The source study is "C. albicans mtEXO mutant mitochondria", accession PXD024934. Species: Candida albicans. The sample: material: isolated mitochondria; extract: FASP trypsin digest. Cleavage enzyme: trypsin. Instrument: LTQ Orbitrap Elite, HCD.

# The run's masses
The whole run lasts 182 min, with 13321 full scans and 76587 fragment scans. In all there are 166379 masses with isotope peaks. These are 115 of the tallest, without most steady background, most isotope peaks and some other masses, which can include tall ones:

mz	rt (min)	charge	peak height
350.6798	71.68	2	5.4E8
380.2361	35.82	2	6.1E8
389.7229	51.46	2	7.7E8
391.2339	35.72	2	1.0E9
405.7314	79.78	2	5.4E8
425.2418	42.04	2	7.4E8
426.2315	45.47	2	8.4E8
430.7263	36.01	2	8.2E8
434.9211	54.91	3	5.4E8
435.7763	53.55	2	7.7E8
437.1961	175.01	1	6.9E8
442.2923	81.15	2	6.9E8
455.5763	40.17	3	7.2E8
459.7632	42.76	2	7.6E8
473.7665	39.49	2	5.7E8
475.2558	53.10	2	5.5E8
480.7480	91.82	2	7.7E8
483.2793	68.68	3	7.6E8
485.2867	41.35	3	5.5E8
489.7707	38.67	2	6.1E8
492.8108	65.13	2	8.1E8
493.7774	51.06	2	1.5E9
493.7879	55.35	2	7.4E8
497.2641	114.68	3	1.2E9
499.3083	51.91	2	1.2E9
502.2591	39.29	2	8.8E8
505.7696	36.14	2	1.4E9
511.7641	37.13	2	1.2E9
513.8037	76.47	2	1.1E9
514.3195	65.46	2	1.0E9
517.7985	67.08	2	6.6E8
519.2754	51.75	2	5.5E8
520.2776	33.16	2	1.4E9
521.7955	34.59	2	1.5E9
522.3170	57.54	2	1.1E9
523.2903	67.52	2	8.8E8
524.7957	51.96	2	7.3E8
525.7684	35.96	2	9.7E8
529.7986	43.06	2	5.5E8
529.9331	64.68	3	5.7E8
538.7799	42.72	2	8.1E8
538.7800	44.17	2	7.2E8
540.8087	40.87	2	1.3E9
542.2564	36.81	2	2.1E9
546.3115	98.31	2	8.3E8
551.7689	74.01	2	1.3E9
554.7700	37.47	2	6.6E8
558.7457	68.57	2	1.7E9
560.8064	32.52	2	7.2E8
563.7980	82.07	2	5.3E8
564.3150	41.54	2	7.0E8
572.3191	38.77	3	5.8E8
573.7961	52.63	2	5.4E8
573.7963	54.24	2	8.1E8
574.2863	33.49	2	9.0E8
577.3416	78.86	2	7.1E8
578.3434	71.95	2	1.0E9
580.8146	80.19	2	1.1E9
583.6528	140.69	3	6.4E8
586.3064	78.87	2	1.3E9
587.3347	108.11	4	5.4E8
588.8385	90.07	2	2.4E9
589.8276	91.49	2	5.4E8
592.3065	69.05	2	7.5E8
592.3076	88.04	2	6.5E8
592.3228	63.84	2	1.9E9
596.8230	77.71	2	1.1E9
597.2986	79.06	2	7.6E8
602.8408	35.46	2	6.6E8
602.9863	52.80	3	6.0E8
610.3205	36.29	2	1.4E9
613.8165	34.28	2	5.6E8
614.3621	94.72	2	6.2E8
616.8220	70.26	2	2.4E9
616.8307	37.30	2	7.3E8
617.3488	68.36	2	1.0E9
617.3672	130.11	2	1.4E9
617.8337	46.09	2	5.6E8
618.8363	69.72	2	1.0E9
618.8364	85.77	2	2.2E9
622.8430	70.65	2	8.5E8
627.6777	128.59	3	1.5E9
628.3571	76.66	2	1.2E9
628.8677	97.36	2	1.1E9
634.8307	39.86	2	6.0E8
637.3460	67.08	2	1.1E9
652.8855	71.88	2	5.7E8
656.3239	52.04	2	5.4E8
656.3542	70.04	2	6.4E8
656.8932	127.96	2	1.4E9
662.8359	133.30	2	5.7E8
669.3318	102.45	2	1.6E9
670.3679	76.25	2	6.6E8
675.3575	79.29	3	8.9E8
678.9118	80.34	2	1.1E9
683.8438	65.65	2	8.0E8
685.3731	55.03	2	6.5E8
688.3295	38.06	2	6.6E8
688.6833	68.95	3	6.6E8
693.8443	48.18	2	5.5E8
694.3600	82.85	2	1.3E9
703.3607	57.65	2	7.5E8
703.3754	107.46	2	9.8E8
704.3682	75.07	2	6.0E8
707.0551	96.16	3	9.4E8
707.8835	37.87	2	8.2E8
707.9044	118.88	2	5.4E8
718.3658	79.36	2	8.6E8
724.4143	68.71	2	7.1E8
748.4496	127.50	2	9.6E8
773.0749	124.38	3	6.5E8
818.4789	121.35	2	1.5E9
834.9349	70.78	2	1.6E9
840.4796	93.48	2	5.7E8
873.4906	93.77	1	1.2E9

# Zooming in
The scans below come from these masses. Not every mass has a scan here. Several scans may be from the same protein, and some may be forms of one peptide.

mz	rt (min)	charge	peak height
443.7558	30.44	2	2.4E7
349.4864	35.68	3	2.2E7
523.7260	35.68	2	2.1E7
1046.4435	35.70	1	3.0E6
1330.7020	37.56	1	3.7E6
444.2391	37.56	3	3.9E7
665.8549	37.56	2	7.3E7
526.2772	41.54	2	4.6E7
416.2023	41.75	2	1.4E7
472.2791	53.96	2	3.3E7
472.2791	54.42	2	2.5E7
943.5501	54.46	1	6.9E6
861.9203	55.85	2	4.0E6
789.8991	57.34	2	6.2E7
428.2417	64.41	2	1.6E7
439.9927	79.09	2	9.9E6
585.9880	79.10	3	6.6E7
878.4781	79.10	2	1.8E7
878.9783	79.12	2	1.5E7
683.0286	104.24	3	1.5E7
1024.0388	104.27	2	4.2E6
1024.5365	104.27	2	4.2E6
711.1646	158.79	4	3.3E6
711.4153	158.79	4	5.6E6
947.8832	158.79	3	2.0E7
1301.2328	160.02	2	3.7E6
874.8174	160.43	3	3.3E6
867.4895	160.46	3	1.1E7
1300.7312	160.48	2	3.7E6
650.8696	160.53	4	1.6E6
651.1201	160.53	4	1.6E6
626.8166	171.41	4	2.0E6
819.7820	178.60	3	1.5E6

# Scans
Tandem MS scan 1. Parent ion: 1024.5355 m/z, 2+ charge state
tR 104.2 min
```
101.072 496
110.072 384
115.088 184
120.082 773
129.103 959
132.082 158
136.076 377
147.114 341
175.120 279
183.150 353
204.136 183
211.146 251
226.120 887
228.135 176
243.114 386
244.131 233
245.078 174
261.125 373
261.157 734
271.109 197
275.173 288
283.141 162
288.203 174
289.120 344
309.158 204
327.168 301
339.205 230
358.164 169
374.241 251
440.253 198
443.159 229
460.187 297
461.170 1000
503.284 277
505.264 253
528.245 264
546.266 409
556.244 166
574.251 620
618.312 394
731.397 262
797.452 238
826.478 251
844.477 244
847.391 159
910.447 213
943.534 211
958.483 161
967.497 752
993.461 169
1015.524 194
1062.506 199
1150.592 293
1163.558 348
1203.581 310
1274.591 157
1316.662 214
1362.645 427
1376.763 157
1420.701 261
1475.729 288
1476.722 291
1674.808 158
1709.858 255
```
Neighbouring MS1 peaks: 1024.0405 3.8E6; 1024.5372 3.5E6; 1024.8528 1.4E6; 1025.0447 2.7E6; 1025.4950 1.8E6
Candidates:
1. LPQTYDEEKVIIDEINK isolated at M+1 | high, 99%
Source protein: Elongation factor G, mitochondrial (MEF1, Q5AL45)
Ions assigned:
m/z 101.072: imm. Q
m/z 129.103: y1-H2O
m/z 136.076: imm. Y
m/z 147.114: y1
m/z 183.150: a2
m/z 211.146: b2
m/z 244.131: y2-NH3
m/z 261.157: y2
m/z 309.158: int(PQT-H2O)
m/z 327.168: int(PQT)
m/z 339.205: b3
m/z 358.164: int(IDE)
m/z 374.241: y3
m/z 440.253: b4
m/z 503.284: y4
m/z 618.312: y5
m/z 731.397: y6
m/z 826.478: y7-H2O
m/z 844.477: y7
m/z 847.391: b7
m/z 910.447: y15-NH3++
m/z 958.483: y16-H2O++
m/z 967.497: y16++
m/z 1015.524: prec-NH3++

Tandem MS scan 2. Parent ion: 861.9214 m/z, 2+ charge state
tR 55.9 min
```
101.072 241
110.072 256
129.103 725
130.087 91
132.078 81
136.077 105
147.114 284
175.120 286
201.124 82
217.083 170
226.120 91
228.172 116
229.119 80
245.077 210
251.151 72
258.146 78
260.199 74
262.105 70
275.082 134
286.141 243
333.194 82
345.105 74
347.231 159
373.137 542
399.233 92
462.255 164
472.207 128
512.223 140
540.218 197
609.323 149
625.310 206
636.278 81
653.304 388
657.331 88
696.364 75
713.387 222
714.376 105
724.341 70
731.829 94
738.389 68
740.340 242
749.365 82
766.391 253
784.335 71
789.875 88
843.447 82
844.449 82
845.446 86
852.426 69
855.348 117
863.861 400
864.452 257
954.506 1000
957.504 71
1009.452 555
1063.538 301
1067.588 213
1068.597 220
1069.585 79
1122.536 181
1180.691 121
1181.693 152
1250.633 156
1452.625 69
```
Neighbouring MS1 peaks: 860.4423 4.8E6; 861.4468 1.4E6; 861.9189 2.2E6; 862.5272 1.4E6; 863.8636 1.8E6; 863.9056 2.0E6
Candidates:
1. N[Deamidated]EQVKLPQTYDEEK isolated at M+1 | medium, 70%
Source protein: Elongation factor G, mitochondrial (MEF1, Q5AL45), if the peptide is right
Ions assigned:
m/z 101.072: imm. Q
m/z 129.103: y1-H2O
m/z 130.087: y1-NH3
m/z 136.077: imm. Y
m/z 147.114: y1
m/z 217.083: a2
m/z 245.077: b2
m/z 258.146: y2-H2O
m/z 373.137: b3
m/z 472.207: b4
m/z 696.364: b6-NH3
m/z 713.387: b6
m/z 784.335: y6
m/z 1009.452: y8
m/z 1122.536: y9
m/z 1250.633: y10

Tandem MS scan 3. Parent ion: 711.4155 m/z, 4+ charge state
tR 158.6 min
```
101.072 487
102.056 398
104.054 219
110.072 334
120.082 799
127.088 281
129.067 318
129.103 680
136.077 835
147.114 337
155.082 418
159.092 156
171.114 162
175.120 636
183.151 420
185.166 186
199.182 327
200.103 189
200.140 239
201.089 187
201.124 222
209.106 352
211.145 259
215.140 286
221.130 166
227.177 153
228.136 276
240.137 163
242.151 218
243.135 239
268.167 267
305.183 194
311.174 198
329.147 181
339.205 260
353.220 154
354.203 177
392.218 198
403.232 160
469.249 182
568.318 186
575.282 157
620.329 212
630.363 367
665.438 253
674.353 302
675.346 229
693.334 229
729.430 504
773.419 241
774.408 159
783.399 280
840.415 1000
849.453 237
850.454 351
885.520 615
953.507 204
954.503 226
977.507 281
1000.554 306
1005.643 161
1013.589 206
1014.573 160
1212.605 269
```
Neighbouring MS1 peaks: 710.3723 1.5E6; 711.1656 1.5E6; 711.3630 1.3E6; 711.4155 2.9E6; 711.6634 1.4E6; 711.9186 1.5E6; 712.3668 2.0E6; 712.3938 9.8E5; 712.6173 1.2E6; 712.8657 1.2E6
Candidates:
1. LKIPAAAIQVPIGAEENLQGVVNIIDR isolated at M+1 | fairly high, 85%
Source protein: Elongation factor G, mitochondrial (MEF1, Q5AL45)
Ions assigned:
m/z 101.072: imm. Q
m/z 102.056: imm. E
m/z 175.120: y1
m/z 403.232: y3
m/z 630.363: y5
m/z 665.438: b7
m/z 729.430: y6
m/z 885.520: y8
m/z 1005.643: b10
m/z 1013.589: y9

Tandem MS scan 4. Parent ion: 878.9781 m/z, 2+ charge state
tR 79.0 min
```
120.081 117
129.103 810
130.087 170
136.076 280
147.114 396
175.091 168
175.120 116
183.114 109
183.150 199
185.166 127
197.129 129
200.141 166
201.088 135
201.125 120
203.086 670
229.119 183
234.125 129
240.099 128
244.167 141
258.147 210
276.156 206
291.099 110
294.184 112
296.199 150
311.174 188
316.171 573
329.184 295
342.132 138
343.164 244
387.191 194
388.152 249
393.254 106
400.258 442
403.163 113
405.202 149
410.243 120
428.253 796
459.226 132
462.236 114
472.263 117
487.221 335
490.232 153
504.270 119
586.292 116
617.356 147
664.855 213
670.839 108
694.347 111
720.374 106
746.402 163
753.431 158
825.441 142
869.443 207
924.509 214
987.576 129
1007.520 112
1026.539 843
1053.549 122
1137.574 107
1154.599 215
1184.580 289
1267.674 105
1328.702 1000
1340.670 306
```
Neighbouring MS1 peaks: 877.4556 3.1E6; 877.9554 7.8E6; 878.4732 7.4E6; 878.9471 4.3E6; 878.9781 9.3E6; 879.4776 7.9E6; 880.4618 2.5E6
Candidates:
1. KAEVPEDLKELVEEK isolated at M+1 | high, 99%
Source protein: Elongation factor G, mitochondrial (MEF1, Q5AL45)
Ions assigned:
m/z 129.103: y1-H2O
m/z 130.087: y1-NH3
m/z 147.114: y1
m/z 183.114: b2-NH3
m/z 200.141: b2
m/z 258.147: y2-H2O
m/z 276.156: y2
m/z 311.174: b3-H2O
m/z 329.184: b3
m/z 342.132: int(PED)
m/z 387.191: y3-H2O
m/z 400.258: a4
m/z 405.202: y3
m/z 410.243: b4-H2O
m/z 428.253: b4
m/z 504.270: y4
m/z 617.356: y5
m/z 664.855: y11++
m/z 746.402: y6
m/z 987.576: y8
m/z 1328.702: y11

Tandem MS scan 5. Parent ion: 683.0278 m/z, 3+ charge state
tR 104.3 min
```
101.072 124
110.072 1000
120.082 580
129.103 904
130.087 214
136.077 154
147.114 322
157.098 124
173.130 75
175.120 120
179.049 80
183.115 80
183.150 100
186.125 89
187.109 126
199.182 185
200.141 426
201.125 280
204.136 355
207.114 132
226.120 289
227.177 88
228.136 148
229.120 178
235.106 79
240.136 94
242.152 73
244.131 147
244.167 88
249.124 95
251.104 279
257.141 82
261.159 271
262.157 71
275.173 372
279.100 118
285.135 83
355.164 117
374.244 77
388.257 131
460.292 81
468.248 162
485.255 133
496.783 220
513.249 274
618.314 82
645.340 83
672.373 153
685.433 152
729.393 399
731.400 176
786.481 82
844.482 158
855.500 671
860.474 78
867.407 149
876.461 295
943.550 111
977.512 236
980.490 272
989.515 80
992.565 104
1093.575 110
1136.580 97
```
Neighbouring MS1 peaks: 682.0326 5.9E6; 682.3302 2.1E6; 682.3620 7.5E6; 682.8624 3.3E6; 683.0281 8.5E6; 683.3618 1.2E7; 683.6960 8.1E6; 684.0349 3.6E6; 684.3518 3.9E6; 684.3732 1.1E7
Candidates:
1. LPQTYDEEKVIIDEINK | fairly high, 90%
Source protein: Elongation factor G, mitochondrial (MEF1, Q5AL45)
Ions assigned:
m/z 101.072: imm. Q
m/z 129.103: y1-H2O
m/z 130.087: y1-NH3
m/z 136.077: imm. Y
m/z 147.114: y1
m/z 183.150: a2
m/z 244.131: y2-NH3
m/z 261.159: y2
m/z 374.244: y3
m/z 618.314: y5
m/z 731.400: y6
m/z 844.482: y7
m/z 943.550: y8

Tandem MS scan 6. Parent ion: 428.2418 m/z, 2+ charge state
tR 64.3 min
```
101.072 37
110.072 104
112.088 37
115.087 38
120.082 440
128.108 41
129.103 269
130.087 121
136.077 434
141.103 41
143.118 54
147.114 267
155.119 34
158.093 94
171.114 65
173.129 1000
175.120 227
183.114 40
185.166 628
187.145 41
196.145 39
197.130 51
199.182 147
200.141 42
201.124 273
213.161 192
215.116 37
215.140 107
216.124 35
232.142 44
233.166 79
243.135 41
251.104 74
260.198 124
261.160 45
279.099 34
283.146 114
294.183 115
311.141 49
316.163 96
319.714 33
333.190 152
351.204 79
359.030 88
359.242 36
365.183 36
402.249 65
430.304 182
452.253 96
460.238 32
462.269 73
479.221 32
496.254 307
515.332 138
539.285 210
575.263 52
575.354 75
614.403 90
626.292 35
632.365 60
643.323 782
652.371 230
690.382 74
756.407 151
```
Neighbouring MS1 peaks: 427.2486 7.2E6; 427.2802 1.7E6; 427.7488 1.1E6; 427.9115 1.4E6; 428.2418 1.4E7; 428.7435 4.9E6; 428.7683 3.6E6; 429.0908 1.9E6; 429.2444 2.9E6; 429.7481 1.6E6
Candidates:
1. VLFYTGR | high, 99%
Source protein: Elongation factor G, mitochondrial (MEF1, Q5AL45)
Ions assigned:
m/z 112.088: imm. R-NH3
m/z 120.082: imm. F
m/z 136.077: imm. Y
m/z 158.093: y1-NH3
m/z 175.120: y1
m/z 185.166: a2
m/z 213.161: b2
m/z 215.116: y2-NH3
m/z 232.142: y2
m/z 233.166: int(LF-CO)
m/z 261.160: int(LF)
m/z 283.146: int(FY-CO)
m/z 311.141: int(FY)
m/z 316.163: y3-NH3
m/z 333.190: y3
m/z 496.254: y4
m/z 626.292: y5-NH3
m/z 643.323: y5
m/z 756.407: y6

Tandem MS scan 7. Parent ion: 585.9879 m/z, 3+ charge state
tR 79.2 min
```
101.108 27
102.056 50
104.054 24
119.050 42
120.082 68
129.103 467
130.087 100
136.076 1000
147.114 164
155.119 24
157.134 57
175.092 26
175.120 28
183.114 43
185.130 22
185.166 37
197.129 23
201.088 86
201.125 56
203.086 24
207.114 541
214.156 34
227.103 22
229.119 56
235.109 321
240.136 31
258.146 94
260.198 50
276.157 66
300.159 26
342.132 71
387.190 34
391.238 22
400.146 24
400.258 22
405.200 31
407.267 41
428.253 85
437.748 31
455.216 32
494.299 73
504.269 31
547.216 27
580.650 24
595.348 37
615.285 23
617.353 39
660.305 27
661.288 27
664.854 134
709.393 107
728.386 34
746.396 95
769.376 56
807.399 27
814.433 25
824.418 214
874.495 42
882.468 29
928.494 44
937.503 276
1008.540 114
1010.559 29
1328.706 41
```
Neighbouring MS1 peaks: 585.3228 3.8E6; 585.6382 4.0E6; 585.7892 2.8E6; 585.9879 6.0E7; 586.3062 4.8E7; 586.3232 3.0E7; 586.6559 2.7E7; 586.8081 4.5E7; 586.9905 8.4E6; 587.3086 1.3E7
Candidates:
1. KAEVPEDLKELVEEK | high, 99%
Source protein: Elongation factor G, mitochondrial (MEF1, Q5AL45)
Ions assigned:
m/z 101.108: a1
m/z 102.056: imm. E
m/z 129.103: y1-H2O
m/z 130.087: y1-NH3
m/z 147.114: y1
m/z 183.114: b2-NH3
m/z 258.146: y2-H2O
m/z 276.157: y2
m/z 300.159: int(AEV)
m/z 342.132: int(PED)
m/z 387.190: y3-H2O
m/z 400.258: a4
m/z 405.200: y3
m/z 428.253: b4
m/z 437.748: y7++
m/z 455.216: int(EVPE)
m/z 504.269: y4
m/z 617.353: y5
m/z 664.854: y11++
m/z 728.386: y6-H2O
m/z 746.396: y6
m/z 769.376: b7
m/z 814.433: y14++
m/z 874.495: y7
m/z 882.468: b8
m/z 1010.559: b9
m/z 1328.706: y11
Further peaks fit a co-eluting peptide: YALDNTSFIK [z=2] - b2 235.109, y2 260.198, y3 407.267, y4 494.299, y5 595.348, y6 709.393, y7 824.418, y8 937.503, y9 1008.540

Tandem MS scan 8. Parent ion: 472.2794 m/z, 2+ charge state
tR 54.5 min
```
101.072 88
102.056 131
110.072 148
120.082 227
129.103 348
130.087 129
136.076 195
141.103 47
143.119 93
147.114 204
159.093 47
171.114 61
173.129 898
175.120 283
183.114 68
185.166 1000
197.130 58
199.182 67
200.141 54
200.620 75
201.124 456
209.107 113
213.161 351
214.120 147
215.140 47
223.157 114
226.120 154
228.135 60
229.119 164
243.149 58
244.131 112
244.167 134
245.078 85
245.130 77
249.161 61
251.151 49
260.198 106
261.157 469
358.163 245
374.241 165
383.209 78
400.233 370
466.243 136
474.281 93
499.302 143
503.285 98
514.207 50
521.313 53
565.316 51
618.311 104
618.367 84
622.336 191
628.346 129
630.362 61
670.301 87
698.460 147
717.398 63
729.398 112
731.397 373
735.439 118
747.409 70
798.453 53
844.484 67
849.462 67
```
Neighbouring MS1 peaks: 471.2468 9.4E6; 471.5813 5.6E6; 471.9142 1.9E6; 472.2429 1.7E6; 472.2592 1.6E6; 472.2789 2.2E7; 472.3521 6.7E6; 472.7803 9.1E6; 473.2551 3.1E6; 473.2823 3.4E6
Against scan 5, the neutral mass is about 1103.52 Da lighter. Shared peaks include scan 5's y1, y2, y3, y5, y6 and y7.
Candidates:
1. VIIDEINK | high, 99%
Source protein: Elongation factor G, mitochondrial (MEF1, Q5AL45)
Ions assigned:
m/z 102.056: imm. E
m/z 129.103: y1-H2O
m/z 130.087: y1-NH3
m/z 147.114: y1
m/z 185.166: a2
m/z 213.161: b2
m/z 244.131: y2-NH3
m/z 261.157: y2
m/z 358.163: int(IDE)
m/z 374.241: y3
m/z 503.285: y4
m/z 618.311: y5
m/z 731.397: y6
m/z 844.484: y7
Further peaks fit a co-eluting peptide: AHSSMVGLEVPQR [z=3] - y1 175.120, y3 400.233, y4 499.302, b5 514.207, y5 628.346, b7 670.301, y7 798.453

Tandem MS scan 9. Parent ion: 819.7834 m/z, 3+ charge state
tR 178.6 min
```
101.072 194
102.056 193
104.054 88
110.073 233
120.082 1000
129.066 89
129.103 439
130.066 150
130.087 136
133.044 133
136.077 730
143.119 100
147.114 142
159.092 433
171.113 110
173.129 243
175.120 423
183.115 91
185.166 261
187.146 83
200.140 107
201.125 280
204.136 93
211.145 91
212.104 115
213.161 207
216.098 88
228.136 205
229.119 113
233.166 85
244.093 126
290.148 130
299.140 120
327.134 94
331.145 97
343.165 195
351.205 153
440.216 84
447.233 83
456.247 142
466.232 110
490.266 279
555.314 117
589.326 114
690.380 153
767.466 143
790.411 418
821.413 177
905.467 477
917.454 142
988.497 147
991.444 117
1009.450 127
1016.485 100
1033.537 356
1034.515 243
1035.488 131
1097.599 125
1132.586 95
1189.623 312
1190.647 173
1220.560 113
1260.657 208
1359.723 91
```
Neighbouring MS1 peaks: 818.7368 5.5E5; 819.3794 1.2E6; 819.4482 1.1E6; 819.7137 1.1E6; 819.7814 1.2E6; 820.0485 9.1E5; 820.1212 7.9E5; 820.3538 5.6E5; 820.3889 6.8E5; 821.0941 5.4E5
Candidates:
1. VLDGAVLVVC[Carbamidomethyl]AVAGVQSQTVTVDR isolated at M+1 | high, 99%
Source protein: Elongation factor G, mitochondrial (MEF1, Q5AL45)
Ions assigned:
m/z 101.072: imm. Q
m/z 133.044: imm. C(cam)
m/z 175.120: y1
m/z 185.166: a2
m/z 213.161: b2
m/z 228.136: int(GAV)
m/z 244.093: int(DGA)
m/z 290.148: y2
m/z 331.145: int(VC[Carbamidomethyl]A)
m/z 343.165: int(DGAV)
m/z 456.247: b5
m/z 490.266: y4
m/z 555.314: b6
m/z 589.326: y5
m/z 690.380: y6
m/z 767.466: b8
m/z 905.467: y8
m/z 1016.485: y9-NH3
m/z 1033.537: y9
m/z 1097.599: b11
m/z 1132.586: y10
m/z 1189.623: y11
m/z 1260.657: y12
m/z 1359.723: y13

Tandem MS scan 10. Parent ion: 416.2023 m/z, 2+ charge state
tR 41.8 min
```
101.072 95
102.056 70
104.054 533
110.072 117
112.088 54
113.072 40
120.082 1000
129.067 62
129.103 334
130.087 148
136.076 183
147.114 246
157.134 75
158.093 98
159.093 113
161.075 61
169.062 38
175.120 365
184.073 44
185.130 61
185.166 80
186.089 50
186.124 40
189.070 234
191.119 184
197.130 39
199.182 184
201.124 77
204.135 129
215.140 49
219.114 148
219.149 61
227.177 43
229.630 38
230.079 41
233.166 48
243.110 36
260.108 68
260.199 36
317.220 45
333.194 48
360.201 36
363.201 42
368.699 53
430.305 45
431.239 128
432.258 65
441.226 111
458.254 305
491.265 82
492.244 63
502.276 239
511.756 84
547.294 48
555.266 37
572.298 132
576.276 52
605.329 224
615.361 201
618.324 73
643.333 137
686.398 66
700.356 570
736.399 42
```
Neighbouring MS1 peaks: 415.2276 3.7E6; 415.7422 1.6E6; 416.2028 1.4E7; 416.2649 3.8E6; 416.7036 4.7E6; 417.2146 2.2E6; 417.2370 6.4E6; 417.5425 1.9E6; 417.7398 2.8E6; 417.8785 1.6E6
Candidates:
1. MGANPWR | high, 99%
Source protein: Elongation factor G, mitochondrial (MEF1, Q5AL45)
Ions assigned:
m/z 104.054: imm. M
m/z 112.088: imm. R-NH3
m/z 158.093: y1-NH3
m/z 159.093: imm. W
m/z 161.075: a2
m/z 175.120: y1
m/z 189.070: b2
m/z 243.110: int(GAN)
m/z 260.108: b3
m/z 441.226: y3-NH3
m/z 458.254: y3
m/z 555.266: y4-NH3
m/z 572.298: y4
m/z 643.333: y5
m/z 700.356: y6

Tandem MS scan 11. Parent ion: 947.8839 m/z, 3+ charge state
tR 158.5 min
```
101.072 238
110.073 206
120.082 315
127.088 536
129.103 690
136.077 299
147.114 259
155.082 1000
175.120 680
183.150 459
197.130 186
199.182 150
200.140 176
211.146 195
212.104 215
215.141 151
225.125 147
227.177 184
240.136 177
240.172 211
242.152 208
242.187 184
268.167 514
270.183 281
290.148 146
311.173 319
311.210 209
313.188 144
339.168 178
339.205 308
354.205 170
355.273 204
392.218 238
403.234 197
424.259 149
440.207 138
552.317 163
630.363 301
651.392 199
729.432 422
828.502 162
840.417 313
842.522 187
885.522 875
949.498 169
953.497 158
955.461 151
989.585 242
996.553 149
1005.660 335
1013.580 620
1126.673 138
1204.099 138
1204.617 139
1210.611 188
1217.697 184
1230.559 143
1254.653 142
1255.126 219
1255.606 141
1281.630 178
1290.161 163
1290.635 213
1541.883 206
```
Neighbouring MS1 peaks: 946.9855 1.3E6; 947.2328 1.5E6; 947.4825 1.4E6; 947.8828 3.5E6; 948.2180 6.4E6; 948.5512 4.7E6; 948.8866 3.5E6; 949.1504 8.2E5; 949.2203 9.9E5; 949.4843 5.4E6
Candidates:
1. LKIPAAAIQVPIGAEENLQGVVNIIDR | fairly high, 90%
Source protein: Elongation factor G, mitochondrial (MEF1, Q5AL45)
Ions assigned:
m/z 101.072: imm. Q
m/z 175.120: y1
m/z 240.136: int(PAA)
m/z 242.152: int(IGA)
m/z 242.187: b2
m/z 268.167: int(PIG)
m/z 290.148: y2
m/z 311.173: int(PAAA)
m/z 313.188: int(AIQ)
m/z 339.205: int(PIGA)
m/z 355.273: b3
m/z 403.234: y3
m/z 424.259: int(PAAAI)
m/z 552.317: int(PAAAIQ)
m/z 630.363: y5
m/z 729.432: y6
m/z 828.502: y7
m/z 885.522: y8
m/z 996.553: y9-NH3
m/z 1005.660: b10
m/z 1013.580: y9
m/z 1126.673: y10

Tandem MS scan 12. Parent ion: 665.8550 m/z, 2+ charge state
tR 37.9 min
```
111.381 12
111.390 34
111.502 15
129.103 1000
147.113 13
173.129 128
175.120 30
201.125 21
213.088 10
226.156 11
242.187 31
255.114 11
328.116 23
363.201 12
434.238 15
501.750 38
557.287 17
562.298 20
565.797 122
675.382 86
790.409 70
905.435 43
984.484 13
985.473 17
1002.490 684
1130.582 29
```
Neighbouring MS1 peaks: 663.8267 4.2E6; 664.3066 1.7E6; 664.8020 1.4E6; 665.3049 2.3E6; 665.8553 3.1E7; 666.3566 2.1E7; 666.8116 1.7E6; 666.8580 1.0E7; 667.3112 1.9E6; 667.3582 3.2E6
Candidates:
1. SLKPDDLQASTR | high, 99%
Source protein: Elongation factor G, mitochondrial (MEF1, Q5AL45)
Ions assigned:
m/z 173.129: a2
m/z 175.120: y1
m/z 201.125: b2
m/z 213.088: int(PD)
m/z 226.156: int(KP)
m/z 242.187: int(LK)
m/z 328.116: int(PDD)
m/z 363.201: y3
m/z 434.238: y4
m/z 501.750: y9++
m/z 557.287: y10-NH3++
m/z 562.298: y5
m/z 565.797: y10++
m/z 675.382: y6
m/z 790.409: y7
m/z 905.435: y8
m/z 984.484: y9-H2O
m/z 985.473: y9-NH3
m/z 1002.490: y9
m/z 1130.582: y10

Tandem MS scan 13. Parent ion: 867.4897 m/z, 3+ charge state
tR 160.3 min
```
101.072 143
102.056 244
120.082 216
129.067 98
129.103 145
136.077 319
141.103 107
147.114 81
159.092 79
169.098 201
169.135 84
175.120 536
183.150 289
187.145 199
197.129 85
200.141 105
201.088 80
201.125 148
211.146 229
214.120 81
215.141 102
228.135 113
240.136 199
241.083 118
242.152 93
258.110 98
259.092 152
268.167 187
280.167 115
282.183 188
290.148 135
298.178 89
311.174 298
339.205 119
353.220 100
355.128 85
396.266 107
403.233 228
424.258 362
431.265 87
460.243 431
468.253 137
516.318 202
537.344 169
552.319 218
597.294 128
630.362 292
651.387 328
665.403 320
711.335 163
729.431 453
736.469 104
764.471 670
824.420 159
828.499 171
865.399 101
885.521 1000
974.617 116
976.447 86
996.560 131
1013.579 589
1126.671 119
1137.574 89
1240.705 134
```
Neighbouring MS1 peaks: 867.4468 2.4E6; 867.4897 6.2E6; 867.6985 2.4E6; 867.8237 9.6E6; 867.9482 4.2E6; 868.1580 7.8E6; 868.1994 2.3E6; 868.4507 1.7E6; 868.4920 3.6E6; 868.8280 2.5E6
Relative to scan 11, this peptide measures about 241.18 Da lighter. The peaks in common include scan 11's y2, y3, y5, y6, y7, y8, y9 and y10. Moved by the same mass: scan 11's b10 to 764.471 (b8 here).
Candidates:
1. IPAAAIQVPIGAEENLQGVVNIIDR | high, 99%
Source protein: Elongation factor G, mitochondrial (MEF1, Q5AL45)
Ions assigned:
m/z 101.072: imm. Q
m/z 102.056: imm. E
m/z 129.067: int(GA)
m/z 141.103: int(PA-CO)
m/z 169.098: int(PA)
m/z 169.135: int(VP-CO)
m/z 175.120: y1
m/z 183.150: a2
m/z 197.129: int(VP)
m/z 200.141: int(QV-CO)
m/z 201.088: int(AE)
m/z 211.146: b2
m/z 214.120: int(VN)
m/z 228.135: int(QV)
m/z 240.136: int(PAA)
m/z 241.083: int(EE-H2O)
m/z 242.152: int(IQ)
m/z 258.110: int(GAE)
m/z 259.092: int(EE)
m/z 268.167: int(PIG)
m/z 282.183: b3
m/z 290.148: y2
m/z 311.174: int(PAAA)
m/z 339.205: int(PIGA)
m/z 353.220: b4
m/z 396.266: a5
m/z 403.233: y3
m/z 424.258: b5
m/z 516.318: y4
m/z 537.344: b6
m/z 552.319: int(PAAAIQ)
m/z 597.294: int(PIGAEE)
m/z 630.362: y5
m/z 665.403: b7
m/z 729.431: y6
m/z 764.471: b8
m/z 828.499: y7
m/z 885.521: y8
m/z 974.617: b10
m/z 996.560: y9-NH3
m/z 1013.579: y9
m/z 1126.671: y10
m/z 1240.705: y11

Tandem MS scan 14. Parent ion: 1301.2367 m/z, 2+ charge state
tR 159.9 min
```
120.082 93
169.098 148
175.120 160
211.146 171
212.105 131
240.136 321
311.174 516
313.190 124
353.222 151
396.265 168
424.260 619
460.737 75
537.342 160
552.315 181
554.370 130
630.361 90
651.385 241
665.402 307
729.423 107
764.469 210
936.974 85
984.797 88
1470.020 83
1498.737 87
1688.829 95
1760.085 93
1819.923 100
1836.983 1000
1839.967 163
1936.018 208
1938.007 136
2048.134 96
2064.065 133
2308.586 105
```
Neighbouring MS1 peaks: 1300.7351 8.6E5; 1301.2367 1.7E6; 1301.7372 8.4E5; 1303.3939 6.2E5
Candidates:
1. IPAAAIQVPIGAEENLQGVVNIIDR isolated at M+1 | fairly high, 90%
Source protein: Elongation factor G, mitochondrial (MEF1, Q5AL45)
Ions assigned:
m/z 169.098: int(PA)
m/z 175.120: y1
m/z 211.146: b2
m/z 240.136: int(PAA)
m/z 311.174: int(PAAA)
m/z 313.190: int(AIQ)
m/z 353.222: b4
m/z 396.265: a5
m/z 424.260: b5
m/z 537.342: b6
m/z 552.315: int(PAAAIQ)
m/z 630.361: y5
m/z 665.402: b7
m/z 729.423: y6
m/z 764.469: b8
m/z 1836.983: y17

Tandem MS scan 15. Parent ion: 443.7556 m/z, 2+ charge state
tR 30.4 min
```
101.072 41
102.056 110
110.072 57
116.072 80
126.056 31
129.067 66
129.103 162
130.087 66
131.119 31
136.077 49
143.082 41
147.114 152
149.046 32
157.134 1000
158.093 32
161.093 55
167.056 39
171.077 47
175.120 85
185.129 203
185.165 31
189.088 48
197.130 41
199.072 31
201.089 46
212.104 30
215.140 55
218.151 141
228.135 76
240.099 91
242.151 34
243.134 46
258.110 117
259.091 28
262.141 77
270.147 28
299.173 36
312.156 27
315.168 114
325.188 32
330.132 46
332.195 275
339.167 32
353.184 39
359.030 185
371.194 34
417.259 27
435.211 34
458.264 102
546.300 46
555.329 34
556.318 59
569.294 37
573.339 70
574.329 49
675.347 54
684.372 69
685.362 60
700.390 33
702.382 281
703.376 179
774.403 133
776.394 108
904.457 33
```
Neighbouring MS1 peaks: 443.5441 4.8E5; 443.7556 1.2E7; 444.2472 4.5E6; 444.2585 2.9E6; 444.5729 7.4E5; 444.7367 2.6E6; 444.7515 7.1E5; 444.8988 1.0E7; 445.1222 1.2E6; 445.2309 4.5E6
Candidates:
1. AIEQINAK | fairly high, 85%
Source protein: Elongation factor G, mitochondrial (MEF1, Q5AL45)
Ions assigned:
m/z 101.072: imm. Q
m/z 102.056: imm. E
m/z 129.103: y1-H2O
m/z 130.087: y1-NH3
m/z 147.114: y1
m/z 157.134: a2
m/z 185.129: b2
m/z 215.140: int(IE-CO)
m/z 218.151: y2
m/z 228.135: int(IN)
m/z 240.099: int(EQ-H2O)
m/z 242.151: int(QI)
m/z 243.134: int(IE)
m/z 258.110: int(EQ)
m/z 299.173: int(INA)
m/z 315.168: y3-NH3
m/z 332.195: y3
m/z 353.184: int(IEQ-H2O)
m/z 371.194: int(IEQ)
m/z 573.339: y5
m/z 684.372: y6-H2O
m/z 685.362: y6-NH3
m/z 702.382: y6

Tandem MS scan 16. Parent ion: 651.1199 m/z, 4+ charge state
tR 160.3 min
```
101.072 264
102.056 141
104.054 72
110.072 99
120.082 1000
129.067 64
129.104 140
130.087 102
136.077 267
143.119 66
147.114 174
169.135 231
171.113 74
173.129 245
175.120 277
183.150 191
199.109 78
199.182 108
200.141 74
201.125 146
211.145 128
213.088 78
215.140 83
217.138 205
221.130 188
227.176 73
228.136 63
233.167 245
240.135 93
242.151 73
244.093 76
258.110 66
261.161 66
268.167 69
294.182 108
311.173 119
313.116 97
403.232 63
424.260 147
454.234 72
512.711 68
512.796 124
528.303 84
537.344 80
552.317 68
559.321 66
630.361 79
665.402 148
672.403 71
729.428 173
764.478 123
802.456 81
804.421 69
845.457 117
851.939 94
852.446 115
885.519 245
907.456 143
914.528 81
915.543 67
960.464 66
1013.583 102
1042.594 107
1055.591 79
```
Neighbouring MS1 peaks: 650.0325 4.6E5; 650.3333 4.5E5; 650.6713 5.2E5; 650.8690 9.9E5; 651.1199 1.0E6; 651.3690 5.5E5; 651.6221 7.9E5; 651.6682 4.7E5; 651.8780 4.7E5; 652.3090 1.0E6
Candidates:
1. IPAAAIQVPIGAEENLQGVVNIIDR isolated at M+1 | fairly high, 90%
Source protein: Elongation factor G, mitochondrial (MEF1, Q5AL45)
Ions assigned:
m/z 101.072: imm. Q
m/z 102.056: imm. E
m/z 175.120: y1
m/z 183.150: a2
m/z 211.145: b2
m/z 240.135: int(PAA)
m/z 242.151: int(IGA)
m/z 258.110: int(GAE)
m/z 268.167: int(PIG)
m/z 311.173: int(PAAA)
m/z 403.232: y3
m/z 424.260: b5
m/z 537.344: b6
m/z 552.317: int(PAAAIQ)
m/z 630.361: y5
m/z 665.402: b7
m/z 729.428: y6
m/z 764.478: b8
m/z 885.519: y8
m/z 1013.583: y9

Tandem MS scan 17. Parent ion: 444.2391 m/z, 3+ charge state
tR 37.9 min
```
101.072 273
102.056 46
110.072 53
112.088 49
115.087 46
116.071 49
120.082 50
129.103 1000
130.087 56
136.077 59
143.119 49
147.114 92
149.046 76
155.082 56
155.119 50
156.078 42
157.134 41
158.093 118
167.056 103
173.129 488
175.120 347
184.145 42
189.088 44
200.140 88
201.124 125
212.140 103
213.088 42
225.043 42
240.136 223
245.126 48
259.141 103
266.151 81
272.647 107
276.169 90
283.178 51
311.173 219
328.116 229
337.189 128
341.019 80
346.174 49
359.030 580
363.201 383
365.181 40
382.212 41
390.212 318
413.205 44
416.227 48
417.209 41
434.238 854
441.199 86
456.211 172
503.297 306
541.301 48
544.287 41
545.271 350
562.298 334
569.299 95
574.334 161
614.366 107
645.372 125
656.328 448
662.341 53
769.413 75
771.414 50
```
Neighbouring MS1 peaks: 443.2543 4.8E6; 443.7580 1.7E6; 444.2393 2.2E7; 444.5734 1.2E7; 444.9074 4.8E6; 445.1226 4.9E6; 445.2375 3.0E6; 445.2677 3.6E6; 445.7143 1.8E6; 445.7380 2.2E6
The same neutral mass as scan 12, at another charge and at about the same time. Recurring here: scan 12's b2, y1, y3, y4 and y5.
Candidates:
1. SLKPDDLQASTR | high, 99%
Source protein: Elongation factor G, mitochondrial (MEF1, Q5AL45)
Ions assigned:
m/z 101.072: imm. Q
m/z 112.088: imm. R-NH3
m/z 158.093: y1-NH3
m/z 173.129: a2
m/z 175.120: y1
m/z 189.088: int(ST)
m/z 201.124: b2
m/z 213.088: int(PD)
m/z 259.141: y2-NH3
m/z 272.647: y5-H2O++
m/z 276.169: y2
m/z 328.116: int(PDD)
m/z 346.174: y3-NH3
m/z 363.201: y3
m/z 416.227: y4-H2O
m/z 417.209: y4-NH3
m/z 434.238: y4
m/z 441.199: int(PDDL)
m/z 456.211: int(KPDD)
m/z 541.301: b5
m/z 544.287: y5-H2O
m/z 545.271: y5-NH3
m/z 562.298: y5
m/z 656.328: b6
m/z 769.413: b7

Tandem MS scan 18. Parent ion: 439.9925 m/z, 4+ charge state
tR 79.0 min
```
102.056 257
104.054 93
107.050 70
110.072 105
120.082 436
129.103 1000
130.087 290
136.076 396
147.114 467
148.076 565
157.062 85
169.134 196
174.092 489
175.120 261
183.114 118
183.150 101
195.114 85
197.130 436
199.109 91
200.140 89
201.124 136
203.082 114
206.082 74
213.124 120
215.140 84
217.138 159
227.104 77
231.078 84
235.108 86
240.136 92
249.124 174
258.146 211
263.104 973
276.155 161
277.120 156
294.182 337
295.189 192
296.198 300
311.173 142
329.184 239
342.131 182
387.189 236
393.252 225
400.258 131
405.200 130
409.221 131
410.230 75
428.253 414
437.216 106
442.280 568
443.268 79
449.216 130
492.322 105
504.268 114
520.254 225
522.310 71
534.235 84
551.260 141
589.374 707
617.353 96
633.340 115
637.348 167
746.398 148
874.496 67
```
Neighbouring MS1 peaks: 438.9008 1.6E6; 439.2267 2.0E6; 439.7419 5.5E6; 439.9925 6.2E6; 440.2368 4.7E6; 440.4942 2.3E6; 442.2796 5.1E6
Candidates:
1. KAEVPEDLKELVEEK isolated at M+1 | high, 99%
Source protein: Elongation factor G, mitochondrial (MEF1, Q5AL45)
Ions assigned:
m/z 102.056: imm. E
m/z 129.103: y1-H2O
m/z 130.087: y1-NH3
m/z 147.114: y1
m/z 183.114: b2-NH3
m/z 200.140: b2
m/z 258.146: y2-H2O
m/z 276.155: y2
m/z 311.173: b3-H2O
m/z 329.184: b3
m/z 342.131: int(PED)
m/z 387.189: y3-H2O
m/z 400.258: a4
m/z 405.200: y3
m/z 428.253: b4
m/z 504.268: y4
m/z 617.353: y5
m/z 746.398: y6
m/z 874.496: y7

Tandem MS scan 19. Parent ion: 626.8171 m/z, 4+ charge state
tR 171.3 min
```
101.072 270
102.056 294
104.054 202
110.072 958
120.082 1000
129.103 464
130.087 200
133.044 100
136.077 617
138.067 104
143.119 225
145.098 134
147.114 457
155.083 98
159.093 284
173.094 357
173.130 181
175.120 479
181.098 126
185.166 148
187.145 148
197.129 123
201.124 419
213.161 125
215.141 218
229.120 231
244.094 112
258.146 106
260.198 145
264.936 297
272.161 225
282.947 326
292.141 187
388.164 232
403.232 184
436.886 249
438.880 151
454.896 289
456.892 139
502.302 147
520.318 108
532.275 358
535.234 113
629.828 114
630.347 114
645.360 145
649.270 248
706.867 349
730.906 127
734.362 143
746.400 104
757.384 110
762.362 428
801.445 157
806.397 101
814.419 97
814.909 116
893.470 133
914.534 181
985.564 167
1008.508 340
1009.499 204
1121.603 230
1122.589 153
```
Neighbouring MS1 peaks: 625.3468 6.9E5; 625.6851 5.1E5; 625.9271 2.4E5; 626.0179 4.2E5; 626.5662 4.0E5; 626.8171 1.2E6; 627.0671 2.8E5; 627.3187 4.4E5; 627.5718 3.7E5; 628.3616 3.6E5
Candidates:
1. SYHFNLIDTPGHIDFTIEVER isolated at M+1 | high, 99%
Source protein: Elongation factor G, mitochondrial (MEF1, Q5AL45)
Ions assigned:
m/z 102.056: imm. E
m/z 110.072: imm. H
m/z 120.082: imm. F
m/z 136.077: imm. Y
m/z 155.083: int(PG)
m/z 175.120: y1
m/z 187.145: int(TI-CO)
m/z 197.129: int(TI-H2O)
m/z 201.124: int(ID-CO)
m/z 215.141: int(TI)
m/z 229.120: int(ID)
m/z 292.141: int(PGH)
m/z 388.164: b3
m/z 403.232: y3
m/z 532.275: y4
m/z 535.234: b4
m/z 629.828: y10++
m/z 645.360: y5
m/z 649.270: b5
m/z 706.867: y12++
m/z 734.362: a6
m/z 757.384: y13++
m/z 762.362: b6
m/z 806.397: y14-NH3++
m/z 814.909: y14++
m/z 893.470: y7
m/z 1008.508: y8

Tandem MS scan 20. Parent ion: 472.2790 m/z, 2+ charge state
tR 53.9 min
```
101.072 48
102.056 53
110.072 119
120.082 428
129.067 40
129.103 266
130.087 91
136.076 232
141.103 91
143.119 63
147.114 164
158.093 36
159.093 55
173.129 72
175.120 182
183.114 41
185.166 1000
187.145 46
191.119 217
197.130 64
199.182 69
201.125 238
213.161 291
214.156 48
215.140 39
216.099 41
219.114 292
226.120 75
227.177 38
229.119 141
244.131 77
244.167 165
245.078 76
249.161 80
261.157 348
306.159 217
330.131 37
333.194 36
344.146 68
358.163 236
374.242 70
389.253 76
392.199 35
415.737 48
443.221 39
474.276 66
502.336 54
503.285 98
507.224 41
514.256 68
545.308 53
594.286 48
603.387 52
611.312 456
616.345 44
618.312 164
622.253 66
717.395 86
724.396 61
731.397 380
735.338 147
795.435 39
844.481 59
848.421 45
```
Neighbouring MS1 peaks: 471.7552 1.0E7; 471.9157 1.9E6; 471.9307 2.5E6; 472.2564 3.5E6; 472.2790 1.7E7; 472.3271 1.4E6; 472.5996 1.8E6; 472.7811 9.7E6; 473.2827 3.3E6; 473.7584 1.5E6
The same precursor as scan 8. Shared peaks include that scan's b2, y1, y2, y3, y4, y5, y6 and y7.
Candidates:
1. VIIDEINK | high, 99%
Source protein: Elongation factor G, mitochondrial (MEF1, Q5AL45)
Ions assigned:
m/z 102.056: imm. E
m/z 129.103: y1-H2O
m/z 130.087: y1-NH3
m/z 147.114: y1
m/z 185.166: a2
m/z 213.161: b2
m/z 244.131: y2-NH3
m/z 261.157: y2
m/z 358.163: int(IDE)
m/z 374.242: y3
m/z 503.285: y4
m/z 618.312: y5
m/z 731.397: y6
m/z 844.481: y7
Further peaks fit a co-eluting peptide: FALPAHMR [z=2] - y1 175.120, b2 219.114, y2 306.159, y3 443.221, y4 514.256, y5 611.312, y6 724.396, y7 795.435

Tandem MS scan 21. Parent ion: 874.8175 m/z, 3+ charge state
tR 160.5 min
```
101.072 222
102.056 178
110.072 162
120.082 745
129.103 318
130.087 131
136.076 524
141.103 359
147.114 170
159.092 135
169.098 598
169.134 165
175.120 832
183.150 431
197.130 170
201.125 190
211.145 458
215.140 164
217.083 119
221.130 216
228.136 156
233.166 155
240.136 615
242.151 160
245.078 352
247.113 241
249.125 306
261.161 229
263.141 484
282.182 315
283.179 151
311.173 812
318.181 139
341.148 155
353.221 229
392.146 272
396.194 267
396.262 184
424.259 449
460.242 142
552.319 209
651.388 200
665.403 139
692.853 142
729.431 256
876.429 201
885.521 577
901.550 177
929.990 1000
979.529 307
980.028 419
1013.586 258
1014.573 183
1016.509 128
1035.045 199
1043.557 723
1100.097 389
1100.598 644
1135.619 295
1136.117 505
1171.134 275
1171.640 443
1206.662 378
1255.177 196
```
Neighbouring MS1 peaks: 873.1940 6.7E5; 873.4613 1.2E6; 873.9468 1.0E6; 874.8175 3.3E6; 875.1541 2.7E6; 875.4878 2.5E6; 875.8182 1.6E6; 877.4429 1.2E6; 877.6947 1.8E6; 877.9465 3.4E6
Compared with scan 13, this peptide measures about 21.98 Da heavier. Shared peaks include scan 13's b3, b4, b5, b7, y1, y6, y8 and y9.
Candidates:
1. IPAAAIQVPIGAEENLQGVVNIIDR, carrying a sodium ion in place of a proton (+21.982 Da) at an undetermined site | fairly high, 90%
Source protein: Elongation factor G, mitochondrial (MEF1, Q5AL45)
Ions assigned:
m/z 101.072: imm. Q
m/z 102.056: imm. E
m/z 175.120: y1
m/z 183.150: a2
m/z 211.145: b2
m/z 240.136: int(PAA)
m/z 242.151: int(IGA)
m/z 282.182: b3
m/z 311.173: int(PAAA)
m/z 353.221: b4
m/z 396.262: a5
m/z 424.259: b5
m/z 552.319: int(PAAAIQ)
m/z 665.403: b7
m/z 729.431: y6
m/z 885.521: y8
m/z 929.990: y17++
m/z 979.529: y18++
m/z 980.028: y18++ M+1
m/z 1013.586: y9
m/z 1035.045: y19-NH3++
m/z 1043.557: y19++
m/z 1100.097: y20++
m/z 1100.598: y20++ M+1
m/z 1135.619: y21++
m/z 1136.117: y21++ M+1
m/z 1171.134: y22++
m/z 1171.640: y22++ M+1
m/z 1206.662: y23++
m/z 1255.177: y24++

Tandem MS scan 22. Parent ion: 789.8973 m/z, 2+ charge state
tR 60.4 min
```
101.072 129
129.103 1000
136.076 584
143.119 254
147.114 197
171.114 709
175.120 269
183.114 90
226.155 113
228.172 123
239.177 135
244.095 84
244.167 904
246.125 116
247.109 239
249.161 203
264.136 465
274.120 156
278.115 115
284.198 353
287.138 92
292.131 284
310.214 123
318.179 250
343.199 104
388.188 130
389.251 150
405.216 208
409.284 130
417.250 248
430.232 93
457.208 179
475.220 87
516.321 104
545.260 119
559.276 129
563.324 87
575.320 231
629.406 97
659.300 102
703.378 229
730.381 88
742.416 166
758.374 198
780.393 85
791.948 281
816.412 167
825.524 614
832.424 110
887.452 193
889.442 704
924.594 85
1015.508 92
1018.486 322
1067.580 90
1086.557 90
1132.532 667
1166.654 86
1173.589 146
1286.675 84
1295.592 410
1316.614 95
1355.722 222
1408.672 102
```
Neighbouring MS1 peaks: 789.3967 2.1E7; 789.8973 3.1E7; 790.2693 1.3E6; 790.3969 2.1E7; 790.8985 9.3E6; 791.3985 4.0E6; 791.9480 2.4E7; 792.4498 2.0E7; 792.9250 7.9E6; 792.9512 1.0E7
Candidates:
1. VALYNEGEQGETIR | high, 99%
Source protein: Elongation factor G, mitochondrial (MEF1, Q5AL45)
Ions assigned:
m/z 101.072: imm. Q
m/z 136.076: imm. Y
m/z 143.119: a2
m/z 171.114: b2
m/z 175.120: y1
m/z 284.198: b3
m/z 389.251: y3
m/z 575.320: y5
m/z 703.378: y6
m/z 832.424: y7
m/z 889.442: y8
m/z 1018.486: y9
m/z 1132.532: y10
m/z 1295.592: y11
m/z 1408.672: y12

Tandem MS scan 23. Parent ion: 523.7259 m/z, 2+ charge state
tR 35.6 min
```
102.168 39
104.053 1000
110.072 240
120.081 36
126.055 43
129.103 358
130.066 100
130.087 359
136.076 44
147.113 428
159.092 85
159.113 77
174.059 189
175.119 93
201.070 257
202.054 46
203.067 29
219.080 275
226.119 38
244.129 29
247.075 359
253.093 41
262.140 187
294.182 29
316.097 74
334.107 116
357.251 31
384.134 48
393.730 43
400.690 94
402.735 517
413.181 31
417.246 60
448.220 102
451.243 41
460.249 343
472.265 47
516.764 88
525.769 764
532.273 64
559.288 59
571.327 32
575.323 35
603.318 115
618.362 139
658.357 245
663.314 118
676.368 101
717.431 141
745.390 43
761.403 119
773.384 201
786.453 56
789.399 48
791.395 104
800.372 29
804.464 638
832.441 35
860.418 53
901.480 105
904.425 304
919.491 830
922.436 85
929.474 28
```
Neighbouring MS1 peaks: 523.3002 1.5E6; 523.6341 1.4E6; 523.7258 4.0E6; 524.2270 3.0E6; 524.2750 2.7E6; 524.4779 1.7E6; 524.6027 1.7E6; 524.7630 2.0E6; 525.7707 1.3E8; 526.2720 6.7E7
Candidates:
1. MDHMDLER | high, 99%
Source protein: Elongation factor G, mitochondrial (MEF1, Q5AL45)
Ions assigned:
m/z 104.053: imm. M
m/z 110.072: imm. H
m/z 175.119: y1
m/z 219.080: a2
m/z 247.075: b2
m/z 384.134: b3
m/z 400.690: y6++
m/z 417.246: y3
m/z 532.273: y4
m/z 663.314: y5
m/z 800.372: y6

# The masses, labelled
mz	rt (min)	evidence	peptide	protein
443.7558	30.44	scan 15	AIEQINAK	MEF1
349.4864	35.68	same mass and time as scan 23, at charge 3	MDHMDLER	MEF1
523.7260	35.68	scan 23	MDHMDLER	MEF1
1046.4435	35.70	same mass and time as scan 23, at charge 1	MDHMDLER	MEF1
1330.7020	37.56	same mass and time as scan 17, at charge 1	SLKPDDLQASTR	MEF1
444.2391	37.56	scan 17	SLKPDDLQASTR	MEF1
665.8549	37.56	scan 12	SLKPDDLQASTR	MEF1
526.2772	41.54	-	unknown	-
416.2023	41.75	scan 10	MGANPWR	MEF1
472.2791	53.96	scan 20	VIIDEINK	MEF1
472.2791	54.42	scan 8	VIIDEINK	MEF1
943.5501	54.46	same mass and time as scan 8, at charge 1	VIIDEINK	MEF1
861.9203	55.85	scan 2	N[Deamidated]EQVKLPQTYDEEK isolated at M+1 (uncertain)	MEF1, if the peptide is right
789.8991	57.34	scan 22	VALYNEGEQGETIR	MEF1
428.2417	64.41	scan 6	VLFYTGR	MEF1
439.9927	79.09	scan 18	KAEVPEDLKELVEEK isolated at M+1	MEF1
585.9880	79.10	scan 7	KAEVPEDLKELVEEK	MEF1
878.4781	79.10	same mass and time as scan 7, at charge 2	KAEVPEDLKELVEEK	MEF1
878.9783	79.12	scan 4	KAEVPEDLKELVEEK isolated at M+1	MEF1
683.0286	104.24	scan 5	LPQTYDEEKVIIDEINK	MEF1
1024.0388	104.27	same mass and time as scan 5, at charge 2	LPQTYDEEKVIIDEINK	MEF1
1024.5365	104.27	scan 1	LPQTYDEEKVIIDEINK isolated at M+1	MEF1
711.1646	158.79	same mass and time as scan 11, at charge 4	LKIPAAAIQVPIGAEENLQGVVNIIDR	MEF1
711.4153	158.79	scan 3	LKIPAAAIQVPIGAEENLQGVVNIIDR isolated at M+1	MEF1
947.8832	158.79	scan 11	LKIPAAAIQVPIGAEENLQGVVNIIDR	MEF1
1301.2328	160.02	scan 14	IPAAAIQVPIGAEENLQGVVNIIDR isolated at M+1	MEF1
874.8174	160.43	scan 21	IPAAAIQVPIGAEENLQGVVNIIDR plus a sodium ion in place of a proton (+21.982 Da), site not determined	MEF1
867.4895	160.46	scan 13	IPAAAIQVPIGAEENLQGVVNIIDR	MEF1
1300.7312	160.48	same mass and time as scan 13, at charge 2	IPAAAIQVPIGAEENLQGVVNIIDR	MEF1
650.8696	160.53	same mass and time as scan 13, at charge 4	IPAAAIQVPIGAEENLQGVVNIIDR	MEF1
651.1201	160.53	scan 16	IPAAAIQVPIGAEENLQGVVNIIDR isolated at M+1	MEF1
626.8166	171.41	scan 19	SYHFNLIDTPGHIDFTIEVER isolated at M+1	MEF1
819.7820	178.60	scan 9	VLDGAVLVVC[Carbamidomethyl]AVAGVQSQTVTVDR isolated at M+1	MEF1

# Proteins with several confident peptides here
- Scans 1, 3, 4, 5, 6, 7, 8, 9, 10, 11, 12, 13, 14, 15, 16, 17, 18, 19, 20, 21, 22 and 23: 13 peptides of Elongation factor G, mitochondrial (MEF1, Q5AL45). These scans cover residues 39-67, 88-94, 111-118, 139-159, 163-186 and 205-275 of its 761 residues. Scan 2 may belong here too.